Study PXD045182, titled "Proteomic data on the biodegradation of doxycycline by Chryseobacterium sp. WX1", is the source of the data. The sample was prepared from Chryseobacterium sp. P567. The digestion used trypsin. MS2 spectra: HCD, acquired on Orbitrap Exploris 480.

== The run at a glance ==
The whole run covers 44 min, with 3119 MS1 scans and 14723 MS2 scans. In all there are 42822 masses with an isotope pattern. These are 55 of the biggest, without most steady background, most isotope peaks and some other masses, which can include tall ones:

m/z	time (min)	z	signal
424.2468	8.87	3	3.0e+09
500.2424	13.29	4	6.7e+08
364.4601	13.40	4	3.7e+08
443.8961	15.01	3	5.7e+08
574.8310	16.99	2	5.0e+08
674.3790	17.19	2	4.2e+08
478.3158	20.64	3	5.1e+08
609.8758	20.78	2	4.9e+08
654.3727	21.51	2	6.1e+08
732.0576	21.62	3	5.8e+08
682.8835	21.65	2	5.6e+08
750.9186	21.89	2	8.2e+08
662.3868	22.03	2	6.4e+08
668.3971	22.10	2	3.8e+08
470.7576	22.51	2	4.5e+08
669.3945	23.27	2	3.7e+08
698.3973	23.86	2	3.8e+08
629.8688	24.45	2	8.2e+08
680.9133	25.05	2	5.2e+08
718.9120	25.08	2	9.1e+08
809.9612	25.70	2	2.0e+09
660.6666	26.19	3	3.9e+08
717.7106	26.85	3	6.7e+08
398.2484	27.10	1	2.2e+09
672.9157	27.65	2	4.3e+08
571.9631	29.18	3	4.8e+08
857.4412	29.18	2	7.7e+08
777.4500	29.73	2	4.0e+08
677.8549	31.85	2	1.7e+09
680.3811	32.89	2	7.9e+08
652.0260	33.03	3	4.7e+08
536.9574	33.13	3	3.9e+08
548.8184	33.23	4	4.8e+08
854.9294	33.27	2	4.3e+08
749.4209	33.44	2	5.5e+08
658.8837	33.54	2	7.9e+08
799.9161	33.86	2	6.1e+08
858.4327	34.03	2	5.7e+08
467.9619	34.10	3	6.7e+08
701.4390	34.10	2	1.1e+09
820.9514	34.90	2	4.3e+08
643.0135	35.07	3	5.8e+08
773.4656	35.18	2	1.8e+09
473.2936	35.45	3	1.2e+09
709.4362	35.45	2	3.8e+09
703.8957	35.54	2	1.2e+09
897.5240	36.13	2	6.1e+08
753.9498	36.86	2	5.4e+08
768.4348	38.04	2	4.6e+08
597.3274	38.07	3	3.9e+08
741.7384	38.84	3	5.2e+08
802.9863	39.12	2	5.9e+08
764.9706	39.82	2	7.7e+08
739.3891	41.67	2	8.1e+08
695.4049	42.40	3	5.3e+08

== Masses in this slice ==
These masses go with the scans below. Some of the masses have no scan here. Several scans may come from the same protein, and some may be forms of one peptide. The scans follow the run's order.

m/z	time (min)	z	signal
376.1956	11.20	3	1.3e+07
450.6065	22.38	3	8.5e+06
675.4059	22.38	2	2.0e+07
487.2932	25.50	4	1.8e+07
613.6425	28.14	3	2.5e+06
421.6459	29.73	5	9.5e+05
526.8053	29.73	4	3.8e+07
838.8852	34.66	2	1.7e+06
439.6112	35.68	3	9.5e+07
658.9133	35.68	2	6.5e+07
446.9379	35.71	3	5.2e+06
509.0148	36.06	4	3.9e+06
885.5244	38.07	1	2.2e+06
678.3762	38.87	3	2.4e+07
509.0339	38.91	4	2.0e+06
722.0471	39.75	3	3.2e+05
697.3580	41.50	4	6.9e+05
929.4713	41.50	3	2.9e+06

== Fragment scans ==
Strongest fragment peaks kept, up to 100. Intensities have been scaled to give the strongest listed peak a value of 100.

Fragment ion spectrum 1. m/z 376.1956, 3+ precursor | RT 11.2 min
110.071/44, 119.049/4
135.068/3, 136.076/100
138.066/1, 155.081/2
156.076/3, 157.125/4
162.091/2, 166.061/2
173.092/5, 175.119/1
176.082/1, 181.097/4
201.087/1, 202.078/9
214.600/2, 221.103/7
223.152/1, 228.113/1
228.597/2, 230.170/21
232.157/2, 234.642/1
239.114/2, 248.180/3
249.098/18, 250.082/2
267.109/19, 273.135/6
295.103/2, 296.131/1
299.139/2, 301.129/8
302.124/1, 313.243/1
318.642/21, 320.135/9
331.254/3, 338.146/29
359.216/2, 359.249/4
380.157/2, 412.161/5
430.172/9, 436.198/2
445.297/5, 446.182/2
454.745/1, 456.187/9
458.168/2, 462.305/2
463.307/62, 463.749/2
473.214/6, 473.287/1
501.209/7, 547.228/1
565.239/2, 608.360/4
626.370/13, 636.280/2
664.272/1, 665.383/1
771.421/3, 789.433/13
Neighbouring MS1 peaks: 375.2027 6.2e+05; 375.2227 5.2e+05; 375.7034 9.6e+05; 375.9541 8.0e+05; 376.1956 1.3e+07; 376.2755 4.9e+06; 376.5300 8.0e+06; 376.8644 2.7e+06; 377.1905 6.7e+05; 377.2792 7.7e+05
Proposed peptide: AEHYYSK(tmt) (good)
Peak labels: 110.07 (imm H), 136.08 (imm Y), 173.09 (a2), 201.09 (b2), 223.15 (y2-H2O^2+), 230.17 (cleaved tag), 232.16 (y2^2+), 239.11 (int(EH-CO)), 249.10 (int(EH-H2O)), 267.11 (int(EH)), 273.14 (int(HY-CO)), 301.13 (int(HY)), 320.14 (b3-H2O), 338.15 (b3), 359.25 (y1-NH3), 412.16 (int(EHY-H2O)), 430.17 (int(EHY)), 445.30 (y2-H2O), 454.75 (y5-H2O^2+), 463.31 (y2), 463.75 (y5^2+), 473.21 (a4), 501.21 (b4), 608.36 (y3-H2O), 626.37 (y3), 636.28 (a5), 664.27 (b5), 771.42 (y4-H2O), 789.43 (y4)

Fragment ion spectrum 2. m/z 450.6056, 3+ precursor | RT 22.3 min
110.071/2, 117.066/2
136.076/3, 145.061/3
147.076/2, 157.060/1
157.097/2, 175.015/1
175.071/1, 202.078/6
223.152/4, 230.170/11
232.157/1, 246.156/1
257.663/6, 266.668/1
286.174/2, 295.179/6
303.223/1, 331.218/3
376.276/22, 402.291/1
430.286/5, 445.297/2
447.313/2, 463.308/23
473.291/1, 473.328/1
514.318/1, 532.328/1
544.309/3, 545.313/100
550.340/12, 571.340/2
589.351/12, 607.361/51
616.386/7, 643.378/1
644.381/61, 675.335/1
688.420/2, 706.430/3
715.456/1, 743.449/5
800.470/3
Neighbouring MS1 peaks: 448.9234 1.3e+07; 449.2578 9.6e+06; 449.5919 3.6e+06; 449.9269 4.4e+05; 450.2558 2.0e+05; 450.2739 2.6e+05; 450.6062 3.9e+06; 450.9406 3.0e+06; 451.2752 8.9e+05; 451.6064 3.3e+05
Proposed peptide: (tmt)-TVDVVGSSK(tmt) (firm)
Peak labels: 117.07 (int(GS-CO)), 145.06 (int(GS)), 147.08 (int(SS-CO)), 157.06 (int(SS-H2O)), 157.10 (int(VG)), 175.07 (int(SS)), 223.15 (y2-H2O^2+), 230.17 (cleaved tag), 232.16 (y2^2+), 266.67 (y3-H2O^2+), 295.18 (y4-H2O^2+), 303.22 (a1), 331.22 (b1), 376.28 (y1), 402.29 (a2), 430.29 (b2), 445.30 (y2-H2O), 463.31 (y2), 532.33 (y3-H2O), 545.31 (b3), 550.34 (y3), 589.35 (y4-H2O), 607.36 (y4), 616.39 (a4), 644.38 (b4), 688.42 (y5-H2O), 706.43 (y5), 715.46 (a5), 743.45 (b5), 800.47 (b6)

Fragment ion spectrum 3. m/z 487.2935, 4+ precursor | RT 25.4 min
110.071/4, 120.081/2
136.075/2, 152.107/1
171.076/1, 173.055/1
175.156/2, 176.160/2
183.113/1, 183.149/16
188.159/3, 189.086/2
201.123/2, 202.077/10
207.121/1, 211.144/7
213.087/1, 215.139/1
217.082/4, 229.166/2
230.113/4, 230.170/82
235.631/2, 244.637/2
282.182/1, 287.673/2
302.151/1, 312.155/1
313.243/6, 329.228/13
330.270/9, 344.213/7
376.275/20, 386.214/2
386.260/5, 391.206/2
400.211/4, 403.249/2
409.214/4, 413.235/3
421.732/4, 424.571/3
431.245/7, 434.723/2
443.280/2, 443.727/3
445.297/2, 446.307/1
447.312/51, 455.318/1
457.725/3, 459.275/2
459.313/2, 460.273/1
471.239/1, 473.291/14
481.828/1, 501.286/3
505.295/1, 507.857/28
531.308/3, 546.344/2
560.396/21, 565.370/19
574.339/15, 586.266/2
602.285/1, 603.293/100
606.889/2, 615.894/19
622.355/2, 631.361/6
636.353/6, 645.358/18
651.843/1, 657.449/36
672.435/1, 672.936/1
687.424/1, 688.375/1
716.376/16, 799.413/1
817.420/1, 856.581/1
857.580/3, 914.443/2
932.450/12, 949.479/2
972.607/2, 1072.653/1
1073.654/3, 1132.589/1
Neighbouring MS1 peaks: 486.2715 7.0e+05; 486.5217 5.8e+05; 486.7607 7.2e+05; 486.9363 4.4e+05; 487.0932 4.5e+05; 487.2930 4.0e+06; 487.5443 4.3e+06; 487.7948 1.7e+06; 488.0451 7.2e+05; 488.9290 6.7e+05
Proposed peptide: (tmt)-NSGDLTDK(tmt)PLAK(tmt) (firm)
Peak labels: 173.06 (int(GD)), 183.15 (int(PL-CO)), 189.09 (int(TD-CO)), 211.14 (int(PL)), 215.14 (int(LT)), 217.08 (int(TD)), 230.17 (cleaved tag), 282.18 (int(PLA)), 329.23 (y4^2+), 344.21 (b1), 376.28 (y1), 403.25 (a2), 413.24 (b2-H2O), 431.25 (b2), 445.30 (int(DK(tmt)-CO)), 447.31 (y2), 455.32 (int(K(tmt)P)), 460.27 (a3), 471.24 (b3-NH3), 473.29 (int(DK(tmt))), 507.86 (y5^2+), 560.40 (y3), 565.37 (y6^2+), 574.34 (int(TDK(tmt))), 586.27 (b4-NH3), 603.29 (b4), 606.89 (y7-H2O^2+), 615.89 (y7^2+), 636.35 (b8-H2O^2+), 645.36 (b8^2+), 657.45 (y4), 672.44 (y8^2+), 672.94 (y8^2+ isotope), 687.42 (int(LTDK(tmt))), 716.38 (b5), 799.41 (b6-H2O), 817.42 (b6), 914.44 (b7-H2O), 932.45 (b7)

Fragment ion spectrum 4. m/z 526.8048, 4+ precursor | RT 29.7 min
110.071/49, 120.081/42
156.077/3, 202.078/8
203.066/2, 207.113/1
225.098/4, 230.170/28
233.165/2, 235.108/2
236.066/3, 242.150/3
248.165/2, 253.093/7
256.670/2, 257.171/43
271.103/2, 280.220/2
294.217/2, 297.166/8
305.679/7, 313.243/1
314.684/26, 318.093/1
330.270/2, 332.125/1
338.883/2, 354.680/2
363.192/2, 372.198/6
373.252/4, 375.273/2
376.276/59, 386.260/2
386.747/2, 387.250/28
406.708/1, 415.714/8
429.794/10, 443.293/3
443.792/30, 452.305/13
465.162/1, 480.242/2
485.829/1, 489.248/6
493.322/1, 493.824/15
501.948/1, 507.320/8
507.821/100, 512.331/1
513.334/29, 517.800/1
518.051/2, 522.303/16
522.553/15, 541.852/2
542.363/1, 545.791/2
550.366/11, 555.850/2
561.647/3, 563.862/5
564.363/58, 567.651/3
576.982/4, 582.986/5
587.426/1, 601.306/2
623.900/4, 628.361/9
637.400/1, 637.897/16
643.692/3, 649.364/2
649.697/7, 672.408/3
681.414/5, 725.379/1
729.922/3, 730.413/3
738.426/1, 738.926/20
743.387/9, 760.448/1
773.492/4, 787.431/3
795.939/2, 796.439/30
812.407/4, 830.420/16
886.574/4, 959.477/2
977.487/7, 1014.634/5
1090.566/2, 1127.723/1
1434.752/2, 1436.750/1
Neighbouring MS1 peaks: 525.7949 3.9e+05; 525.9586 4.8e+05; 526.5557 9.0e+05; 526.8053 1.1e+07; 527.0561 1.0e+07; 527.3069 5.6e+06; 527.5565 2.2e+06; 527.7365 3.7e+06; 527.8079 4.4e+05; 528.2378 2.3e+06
Proposed peptide: (tmt)-K(tmt)GEIQLFSDDHK(tmt) (firm)
Peak labels: 110.07 (imm H), 120.08 (imm F), 203.07 (int(SD)), 207.11 (int(FS-CO)), 225.10 (int(DH-CO)), 230.17 (cleaved tag), 235.11 (int(FS)), 242.15 (int(IQ)), 253.09 (int(DH)), 257.17 (y2^2+), 294.22 (b1^2+), 305.68 (y3-H2O^2+), 314.68 (y3^2+), 318.09 (int(SDD)), 363.19 (y4-H2O^2+), 372.20 (y4^2+), 376.28 (y1), 387.25 (b3^2+), 406.71 (y5-H2O^2+), 415.71 (y5^2+), 443.79 (b4^2+), 465.16 (int(FSDD)), 480.24 (y6-H2O^2+), 489.25 (y6^2+), 507.82 (b5^2+), 513.33 (y2), 522.30 (p-H2O^4+), 522.55 (p-NH3^4+), 545.79 (y7^2+), 555.85 (b6-NH3^2+), 564.36 (b6^2+), 576.98 (b11^3+), 587.43 (b1), 601.31 (y8-NH3^2+), 628.36 (y3), 637.90 (b7^2+), 672.41 (b8-H2O^2+), 681.41 (b8^2+), 725.38 (y4-H2O), 729.92 (b9-H2O^2+), 730.41 (b9-NH3^2+), 738.93 (b9^2+), 743.39 (y4), 773.49 (b3), 787.43 (b10-H2O^2+), 796.44 (b10^2+), 812.41 (y5-H2O), 830.42 (y5), 886.57 (b4), 959.48 (y6-H2O), 977.49 (y6), 1014.63 (b5), 1090.57 (y7), 1127.72 (b6)

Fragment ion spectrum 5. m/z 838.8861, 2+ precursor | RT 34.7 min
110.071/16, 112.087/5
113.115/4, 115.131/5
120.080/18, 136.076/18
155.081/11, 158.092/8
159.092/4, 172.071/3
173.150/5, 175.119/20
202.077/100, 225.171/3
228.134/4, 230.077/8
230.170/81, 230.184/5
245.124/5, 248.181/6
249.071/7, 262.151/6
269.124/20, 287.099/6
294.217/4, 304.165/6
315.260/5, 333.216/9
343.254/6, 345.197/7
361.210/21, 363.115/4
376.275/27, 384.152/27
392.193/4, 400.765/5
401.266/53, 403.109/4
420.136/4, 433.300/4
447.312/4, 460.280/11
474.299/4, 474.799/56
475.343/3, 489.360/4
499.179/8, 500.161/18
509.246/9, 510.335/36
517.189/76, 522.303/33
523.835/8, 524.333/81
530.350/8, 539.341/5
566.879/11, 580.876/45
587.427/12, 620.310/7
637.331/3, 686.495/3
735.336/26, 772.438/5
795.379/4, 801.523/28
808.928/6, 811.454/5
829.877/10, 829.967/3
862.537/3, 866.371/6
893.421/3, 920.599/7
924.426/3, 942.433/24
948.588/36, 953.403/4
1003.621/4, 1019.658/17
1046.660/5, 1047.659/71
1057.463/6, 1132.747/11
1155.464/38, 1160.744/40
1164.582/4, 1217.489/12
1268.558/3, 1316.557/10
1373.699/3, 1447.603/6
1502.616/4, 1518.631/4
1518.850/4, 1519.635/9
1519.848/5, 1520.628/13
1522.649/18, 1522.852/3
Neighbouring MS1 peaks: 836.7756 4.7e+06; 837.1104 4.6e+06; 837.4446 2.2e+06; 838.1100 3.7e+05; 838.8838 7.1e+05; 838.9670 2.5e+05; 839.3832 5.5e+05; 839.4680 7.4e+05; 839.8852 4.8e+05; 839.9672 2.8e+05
Proposed peptide: (tmt)-MVC(cam)DMSSDIFSR (firm)
Peak labels: 112.09 (imm R-NH3), 120.08 (imm F), 158.09 (y1-NH3), 175.12 (y1), 230.17 (cleaved tag), 245.12 (y2-NH3), 262.15 (y2), 333.22 (a1), 361.21 (b1), 392.19 (y3-NH3), 460.28 (b2), 522.30 (y4), 620.31 (b3), 637.33 (y5), 735.34 (b4), 829.88 (p-H2O^2+), 866.37 (b5), 924.43 (y8-H2O), 942.43 (y8), 953.40 (b6), 1057.46 (y9), 1155.46 (b8), 1217.49 (y10), 1268.56 (b9), 1316.56 (y11)

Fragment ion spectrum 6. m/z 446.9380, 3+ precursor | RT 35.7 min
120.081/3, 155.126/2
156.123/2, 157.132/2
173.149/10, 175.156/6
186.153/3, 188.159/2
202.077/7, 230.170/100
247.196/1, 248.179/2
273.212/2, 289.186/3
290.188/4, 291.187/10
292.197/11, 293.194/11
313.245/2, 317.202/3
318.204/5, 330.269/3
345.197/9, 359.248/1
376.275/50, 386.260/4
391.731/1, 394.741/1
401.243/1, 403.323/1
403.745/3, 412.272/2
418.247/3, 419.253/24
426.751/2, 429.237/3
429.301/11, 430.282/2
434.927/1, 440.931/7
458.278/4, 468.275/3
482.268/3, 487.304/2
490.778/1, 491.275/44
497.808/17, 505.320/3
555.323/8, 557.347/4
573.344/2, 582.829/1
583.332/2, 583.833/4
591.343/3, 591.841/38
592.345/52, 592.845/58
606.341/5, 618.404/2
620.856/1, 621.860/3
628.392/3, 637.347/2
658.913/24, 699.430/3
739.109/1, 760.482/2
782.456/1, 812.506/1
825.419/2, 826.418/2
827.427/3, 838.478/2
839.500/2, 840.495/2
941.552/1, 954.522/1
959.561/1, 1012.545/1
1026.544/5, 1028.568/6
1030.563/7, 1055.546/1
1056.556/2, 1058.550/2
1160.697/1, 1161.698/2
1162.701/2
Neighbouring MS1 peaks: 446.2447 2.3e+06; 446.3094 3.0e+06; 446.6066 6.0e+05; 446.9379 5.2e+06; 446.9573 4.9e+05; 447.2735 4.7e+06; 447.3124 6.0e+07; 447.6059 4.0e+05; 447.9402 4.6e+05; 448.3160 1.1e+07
Proposed peptide: (tmt)-DLVAALEK(tmt), carrying a sodium ion in place of a proton (+21.982 Da) at an undetermined site (good)
Peak labels: 230.17 (cleaved tag), 317.20 (a1), 345.20 (b1), 359.25 (y1-NH3), 376.28 (y1), 391.73 (y5^2+), 430.28 (a2), 440.93 (p-H2O^3+), 458.28 (b2), 497.81 (y7^2+), 557.35 (b3), 628.39 (b4), 699.43 (b5), 782.46 (y5), 812.51 (b6)

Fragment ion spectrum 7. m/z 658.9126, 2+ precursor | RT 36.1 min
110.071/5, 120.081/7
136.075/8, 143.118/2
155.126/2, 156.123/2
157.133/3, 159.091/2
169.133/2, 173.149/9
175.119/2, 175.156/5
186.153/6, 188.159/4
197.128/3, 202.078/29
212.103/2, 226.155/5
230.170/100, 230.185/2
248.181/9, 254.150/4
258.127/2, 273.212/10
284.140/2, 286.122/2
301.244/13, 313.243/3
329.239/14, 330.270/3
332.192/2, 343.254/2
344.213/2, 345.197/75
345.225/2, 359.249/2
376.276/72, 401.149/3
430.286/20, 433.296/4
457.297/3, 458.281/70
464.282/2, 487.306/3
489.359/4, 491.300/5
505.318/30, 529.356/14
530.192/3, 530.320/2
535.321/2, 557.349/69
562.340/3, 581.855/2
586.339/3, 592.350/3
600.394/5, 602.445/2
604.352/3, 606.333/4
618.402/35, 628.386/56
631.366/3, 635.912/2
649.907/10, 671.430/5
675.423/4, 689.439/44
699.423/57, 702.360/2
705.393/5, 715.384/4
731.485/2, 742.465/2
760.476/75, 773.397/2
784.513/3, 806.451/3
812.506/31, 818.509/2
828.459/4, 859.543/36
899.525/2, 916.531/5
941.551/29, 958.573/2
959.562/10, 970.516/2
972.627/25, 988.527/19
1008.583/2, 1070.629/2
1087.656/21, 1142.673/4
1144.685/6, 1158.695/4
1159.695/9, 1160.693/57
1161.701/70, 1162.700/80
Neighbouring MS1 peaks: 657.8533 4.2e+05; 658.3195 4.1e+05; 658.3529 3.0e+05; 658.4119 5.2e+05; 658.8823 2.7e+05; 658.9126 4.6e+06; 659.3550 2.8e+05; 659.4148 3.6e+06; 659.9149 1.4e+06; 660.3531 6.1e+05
Compared with scan 6, the neutral mass is about 21.98 Da lighter. Recurring here: that scan's b1, b2, b3, b4, b5, b6 and y1. Moved by the same mass: that scan's y5 to 760.48.
Proposed peptide: (tmt)-DLVAALEK(tmt) (firm)
Peak labels: 230.17 (cleaved tag), 345.20 (b1), 345.23 (y4^2+), 359.25 (y1-NH3), 376.28 (y1), 430.29 (a2), 458.28 (b2), 487.31 (y2-H2O), 505.32 (y2), 529.36 (a3), 557.35 (b3), 600.39 (y3-H2O), 618.40 (y3), 628.39 (b4), 649.91 (p-H2O^2+), 671.43 (y4-H2O), 689.44 (y4), 699.42 (b5), 742.47 (y5-H2O), 760.48 (y5), 784.51 (a6), 812.51 (b6), 859.54 (y6), 941.55 (b7), 972.63 (y7)

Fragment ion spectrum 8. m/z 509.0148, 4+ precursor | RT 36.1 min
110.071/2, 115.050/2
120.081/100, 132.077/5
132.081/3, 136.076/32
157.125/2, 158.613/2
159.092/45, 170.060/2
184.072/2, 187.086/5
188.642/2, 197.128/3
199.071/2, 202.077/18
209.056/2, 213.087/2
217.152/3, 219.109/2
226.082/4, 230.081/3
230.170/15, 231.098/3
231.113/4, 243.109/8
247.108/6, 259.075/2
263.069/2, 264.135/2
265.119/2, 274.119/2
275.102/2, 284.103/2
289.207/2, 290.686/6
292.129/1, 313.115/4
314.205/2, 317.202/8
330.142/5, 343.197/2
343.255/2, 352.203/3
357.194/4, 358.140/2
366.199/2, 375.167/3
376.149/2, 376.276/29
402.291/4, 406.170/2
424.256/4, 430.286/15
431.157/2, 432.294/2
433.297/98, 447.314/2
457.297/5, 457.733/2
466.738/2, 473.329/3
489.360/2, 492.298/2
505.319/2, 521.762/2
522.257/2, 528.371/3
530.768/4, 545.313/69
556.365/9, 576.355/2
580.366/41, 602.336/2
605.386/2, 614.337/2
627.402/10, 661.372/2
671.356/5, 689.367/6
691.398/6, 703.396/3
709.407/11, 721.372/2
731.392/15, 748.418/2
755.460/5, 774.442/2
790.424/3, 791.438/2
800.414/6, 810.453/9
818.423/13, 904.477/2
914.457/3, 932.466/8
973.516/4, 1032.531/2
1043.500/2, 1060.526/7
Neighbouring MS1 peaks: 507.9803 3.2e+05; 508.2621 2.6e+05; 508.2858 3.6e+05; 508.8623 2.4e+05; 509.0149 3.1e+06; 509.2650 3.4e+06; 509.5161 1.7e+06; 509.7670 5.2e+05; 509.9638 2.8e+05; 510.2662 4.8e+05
Proposed peptide: (tmt)-SLDWSNQYTEFGK(tmt) (firm)
Peak labels: 120.08 (imm F), 136.08 (imm Y), 159.09 (imm W), 188.64 (y1^2+), 213.09 (int(TE-H2O)), 217.15 (y2^2+), 230.17 (cleaved tag), 231.10 (int(TE)), 243.11 (int(NQ)), 247.11 (int(YT-H2O)), 264.14 (int(QY-CO)), 265.12 (int(YT)), 274.12 (int(WS)), 289.21 (a1), 290.69 (y3^2+), 292.13 (int(QY)), 317.20 (b1), 330.14 (int(SNQ)), 376.28 (y1), 402.29 (a2), 406.17 (int(NQY)), 430.29 (b2), 433.30 (y2), 545.31 (b3), 580.37 (y3), 691.40 (y4-H2O), 703.40 (a4), 709.41 (y4), 731.39 (b4), 790.42 (a5), 800.41 (b5-H2O), 810.45 (y5), 818.42 (b5), 904.48 (a6), 914.46 (b6-H2O), 932.47 (b6), 973.52 (y6), 1032.53 (a7), 1043.50 (b7-NH3), 1060.53 (b7)

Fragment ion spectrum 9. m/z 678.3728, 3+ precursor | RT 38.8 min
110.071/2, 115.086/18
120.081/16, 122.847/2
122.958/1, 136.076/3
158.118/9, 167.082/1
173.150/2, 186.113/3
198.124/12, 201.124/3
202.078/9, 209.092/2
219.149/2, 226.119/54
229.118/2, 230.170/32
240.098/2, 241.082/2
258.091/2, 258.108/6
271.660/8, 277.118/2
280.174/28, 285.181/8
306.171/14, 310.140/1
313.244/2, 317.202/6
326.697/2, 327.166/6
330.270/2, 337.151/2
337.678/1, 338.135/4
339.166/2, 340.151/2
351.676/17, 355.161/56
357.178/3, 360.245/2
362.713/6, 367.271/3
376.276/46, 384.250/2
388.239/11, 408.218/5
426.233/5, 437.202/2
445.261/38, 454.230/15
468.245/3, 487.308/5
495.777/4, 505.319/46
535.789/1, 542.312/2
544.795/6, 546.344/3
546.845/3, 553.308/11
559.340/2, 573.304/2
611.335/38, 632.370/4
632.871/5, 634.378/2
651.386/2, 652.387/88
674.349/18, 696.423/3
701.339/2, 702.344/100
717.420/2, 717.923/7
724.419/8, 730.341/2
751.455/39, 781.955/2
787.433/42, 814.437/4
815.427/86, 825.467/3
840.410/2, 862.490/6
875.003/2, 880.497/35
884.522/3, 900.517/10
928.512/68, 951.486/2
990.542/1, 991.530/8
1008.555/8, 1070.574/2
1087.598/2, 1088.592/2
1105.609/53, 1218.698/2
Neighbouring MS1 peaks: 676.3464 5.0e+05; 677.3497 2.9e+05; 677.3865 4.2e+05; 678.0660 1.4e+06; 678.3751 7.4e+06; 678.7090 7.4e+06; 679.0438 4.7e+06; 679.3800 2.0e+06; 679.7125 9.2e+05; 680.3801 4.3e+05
Proposed peptide: (tmt)-SAGPC(cam)ILPQEVFEK(tmt) (firm)
Peak labels: 120.08 (imm F), 198.12 (int(PQ-CO)), 201.12 (int(EV-CO)), 226.12 (int(PQ)), 229.12 (int(EV)), 230.17 (cleaved tag), 240.10 (int(QE-H2O)), 258.09 (int(PC(cam))), 258.11 (int(QE)), 277.12 (int(FE)), 317.20 (b1), 326.70 (y3^2+), 337.15 (int(PQE-H2O)), 339.17 (int(QEV-H2O)), 355.16 (int(PQE)), 357.18 (int(QEV)), 360.25 (a2), 376.28 (y1), 388.24 (b2), 445.26 (b3), 454.23 (int(PQEV)), 468.25 (int(LPQE)), 487.31 (y2-H2O), 495.78 (y6-H2O^2+), 505.32 (y2), 542.31 (b4), 544.80 (y7-NH3^2+), 553.31 (y7^2+), 634.38 (y3-H2O), 652.39 (y3), 674.35 (a5), 702.34 (b5), 730.34 (int(PQEVFE)), 751.46 (y4), 787.43 (a6), 814.44 (y12-H2O^2+), 815.43 (b6), 862.49 (y5-H2O), 880.50 (y5), 900.52 (a7), 928.51 (b7), 990.54 (y6-H2O), 991.53 (y6-NH3), 1008.56 (y6), 1087.60 (y7-H2O), 1088.59 (y7-NH3), 1105.61 (y7), 1218.70 (y8)

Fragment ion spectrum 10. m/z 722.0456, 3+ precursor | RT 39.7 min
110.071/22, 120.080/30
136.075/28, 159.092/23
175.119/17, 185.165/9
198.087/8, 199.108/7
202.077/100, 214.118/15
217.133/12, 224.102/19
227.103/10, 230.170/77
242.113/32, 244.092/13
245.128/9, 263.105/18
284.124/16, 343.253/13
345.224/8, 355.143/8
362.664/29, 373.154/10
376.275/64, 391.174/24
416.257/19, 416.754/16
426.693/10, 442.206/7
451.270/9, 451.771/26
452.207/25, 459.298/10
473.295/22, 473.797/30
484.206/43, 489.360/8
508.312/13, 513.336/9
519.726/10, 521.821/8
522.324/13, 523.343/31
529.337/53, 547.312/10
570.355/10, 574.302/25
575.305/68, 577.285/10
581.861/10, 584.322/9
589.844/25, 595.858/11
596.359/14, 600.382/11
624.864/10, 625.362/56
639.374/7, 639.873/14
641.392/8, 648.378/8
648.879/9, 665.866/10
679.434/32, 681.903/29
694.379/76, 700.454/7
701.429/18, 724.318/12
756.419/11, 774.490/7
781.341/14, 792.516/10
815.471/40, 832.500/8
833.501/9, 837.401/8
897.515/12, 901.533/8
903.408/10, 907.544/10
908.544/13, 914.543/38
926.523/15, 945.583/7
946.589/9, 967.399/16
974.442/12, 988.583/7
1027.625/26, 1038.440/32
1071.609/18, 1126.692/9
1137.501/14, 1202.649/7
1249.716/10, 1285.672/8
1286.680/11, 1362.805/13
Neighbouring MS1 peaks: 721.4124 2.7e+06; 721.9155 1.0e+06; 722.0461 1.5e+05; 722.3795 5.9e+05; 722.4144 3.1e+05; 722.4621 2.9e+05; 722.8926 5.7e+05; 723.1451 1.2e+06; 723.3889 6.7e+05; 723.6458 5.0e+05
Proposed peptide: (tmt)-AM(ox)EM(ox)GADAVLVNTAIAVAR (firm)
Peak labels: 175.12 (y1), 230.17 (cleaved tag), 345.22 (y3), 416.26 (y4), 577.29 (b3), 600.38 (y6), 701.43 (y7), 724.32 (b4), 781.34 (b5), 815.47 (y8), 897.52 (y9-NH3), 903.41 (b7-CH4SO), 914.54 (y9), 967.40 (b7), 974.44 (b8-CH4SO), 1027.63 (y10), 1038.44 (b8), 1126.69 (y11), 1137.50 (b9), 1285.67 (b11-CH4SO), 1286.68 (b11-CH4SO isotope)

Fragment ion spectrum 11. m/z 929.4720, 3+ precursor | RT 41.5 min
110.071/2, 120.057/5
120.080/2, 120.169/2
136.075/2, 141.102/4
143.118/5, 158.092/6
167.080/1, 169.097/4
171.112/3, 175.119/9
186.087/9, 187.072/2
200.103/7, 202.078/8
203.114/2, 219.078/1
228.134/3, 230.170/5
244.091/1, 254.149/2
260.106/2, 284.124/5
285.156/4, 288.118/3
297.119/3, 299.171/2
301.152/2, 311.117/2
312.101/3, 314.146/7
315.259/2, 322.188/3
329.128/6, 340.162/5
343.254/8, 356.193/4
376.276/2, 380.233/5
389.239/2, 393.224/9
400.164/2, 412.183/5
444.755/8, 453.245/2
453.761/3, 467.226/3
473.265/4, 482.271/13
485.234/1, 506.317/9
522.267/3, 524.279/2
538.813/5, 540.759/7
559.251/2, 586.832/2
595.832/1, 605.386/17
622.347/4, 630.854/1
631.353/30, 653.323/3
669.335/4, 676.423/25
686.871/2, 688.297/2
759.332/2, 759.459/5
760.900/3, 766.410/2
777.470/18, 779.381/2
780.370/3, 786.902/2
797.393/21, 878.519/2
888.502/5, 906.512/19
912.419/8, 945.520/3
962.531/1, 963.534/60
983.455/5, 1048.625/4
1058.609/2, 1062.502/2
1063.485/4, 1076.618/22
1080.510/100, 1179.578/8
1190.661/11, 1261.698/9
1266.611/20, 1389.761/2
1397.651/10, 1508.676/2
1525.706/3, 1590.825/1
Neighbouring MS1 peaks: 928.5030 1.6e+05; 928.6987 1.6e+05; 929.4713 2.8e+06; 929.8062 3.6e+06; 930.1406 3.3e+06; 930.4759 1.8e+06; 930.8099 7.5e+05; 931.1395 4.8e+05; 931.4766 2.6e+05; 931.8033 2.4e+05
Proposed peptide: (tmt)-IYVATEGINAQMSVPADQFEAFR (firm)
Peak labels: 120.08 (imm F), 136.08 (imm Y), 141.10 (int(PA-CO)), 143.12 (int(VA-CO)), 158.09 (y1-NH3), 169.10 (int(PA)), 171.11 (int(VA)), 175.12 (y1), 186.09 (int(NA)), 187.07 (int(EG)), 200.10 (int(AQ)), 219.08 (int(MS)), 228.13 (int(IN)), 230.17 (cleaved tag), 244.09 (int(DQ)), 260.11 (int(QM)), 284.12 (int(PAD)), 285.16 (int(GIN)), 288.12 (int(TEG)), 299.17 (int(INA)), 314.15 (int(NAQ)), 315.26 (a1), 322.19 (y2), 343.25 (b1), 356.19 (int(GINA)), 393.22 (y3), 412.18 (int(PADQ)), 506.32 (b2), 522.27 (y4), 540.76 (y9^2+), 559.25 (int(PADQF)), 605.39 (b3), 669.34 (y5), 676.42 (b4), 688.30 (int(PADQFE)), 759.46 (b5-H2O), 777.47 (b5), 779.38 (y6-H2O), 780.37 (y6-NH3), 797.39 (y6), 878.52 (a6), 888.50 (b6-H2O), 906.51 (b6), 912.42 (y7), 945.52 (b7-H2O), 963.53 (b7), 983.46 (y8), 1048.63 (a8), 1058.61 (b8-H2O), 1062.50 (y9-H2O), 1063.49 (y9-NH3), 1076.62 (b8), 1080.51 (y9), 1179.58 (y10), 1190.66 (b9), 1261.70 (b10), 1266.61 (y11), 1389.76 (b11), 1397.65 (y12), 1508.68 (y13-NH3), 1525.71 (y13)

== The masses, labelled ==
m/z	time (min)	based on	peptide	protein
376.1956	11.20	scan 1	AEHYYSK(tmt)	trhO
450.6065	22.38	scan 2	(tmt)-TVDVVGSSK(tmt)	serC
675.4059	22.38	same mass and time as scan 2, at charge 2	(tmt)-TVDVVGSSK(tmt)	serC
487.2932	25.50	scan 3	(tmt)-NSGDLTDK(tmt)PLAK(tmt)	trhO
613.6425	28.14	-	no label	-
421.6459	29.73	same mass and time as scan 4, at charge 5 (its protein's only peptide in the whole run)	(tmt)-K(tmt)GEIQLFSDDHK(tmt)	N-acetyltransferase (A0A411DKM0) (rests on one peptide)
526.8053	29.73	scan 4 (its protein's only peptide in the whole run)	(tmt)-K(tmt)GEIQLFSDDHK(tmt)	N-acetyltransferase (A0A411DKM0) (rests on one peptide)
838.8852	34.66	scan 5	(tmt)-MVC(cam)DMSSDIFSR	serC
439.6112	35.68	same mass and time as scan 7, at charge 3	(tmt)-DLVAALEK(tmt)	Hemin-degrading factor (A0A411DLP5)
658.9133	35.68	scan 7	(tmt)-DLVAALEK(tmt)	Hemin-degrading factor (A0A411DLP5)
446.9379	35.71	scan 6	(tmt)-DLVAALEK(tmt) and a sodium ion in place of a proton (+21.982 Da), position not fixed by the fragments	Hemin-degrading factor (A0A411DLP5)
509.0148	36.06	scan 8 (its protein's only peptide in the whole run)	(tmt)-SLDWSNQYTEFGK(tmt)	Porin (A0A411DJD0) (rests on one peptide)
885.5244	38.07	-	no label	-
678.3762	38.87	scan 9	(tmt)-SAGPC(cam)ILPQEVFEK(tmt)	serC
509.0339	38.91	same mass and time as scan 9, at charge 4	(tmt)-SAGPC(cam)ILPQEVFEK(tmt)	serC
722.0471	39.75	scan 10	(tmt)-AM(ox)EM(ox)GADAVLVNTAIAVAR	thiG
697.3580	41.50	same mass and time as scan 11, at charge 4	(tmt)-IYVATEGINAQMSVPADQFEAFR	trhO
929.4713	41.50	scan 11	(tmt)-IYVATEGINAQMSVPADQFEAFR	trhO

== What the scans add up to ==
- Scans 1, 3 and 11: 3 peptides of tRNA uridine(34) hydroxylase (trhO, A0A411DNT2, Chryseobacterium indologenes). These scans cover residues 57-79, 343-354 and 374-380 of its 453 residues.
- Scans 2, 5 and 9: 3 peptides of Phosphoserine aminotransferase (serC, A0A0N0ZVB0, Chryseobacterium indologenes). These scans cover residues 8-21, 115-123 and 166-177 of its 354 residues.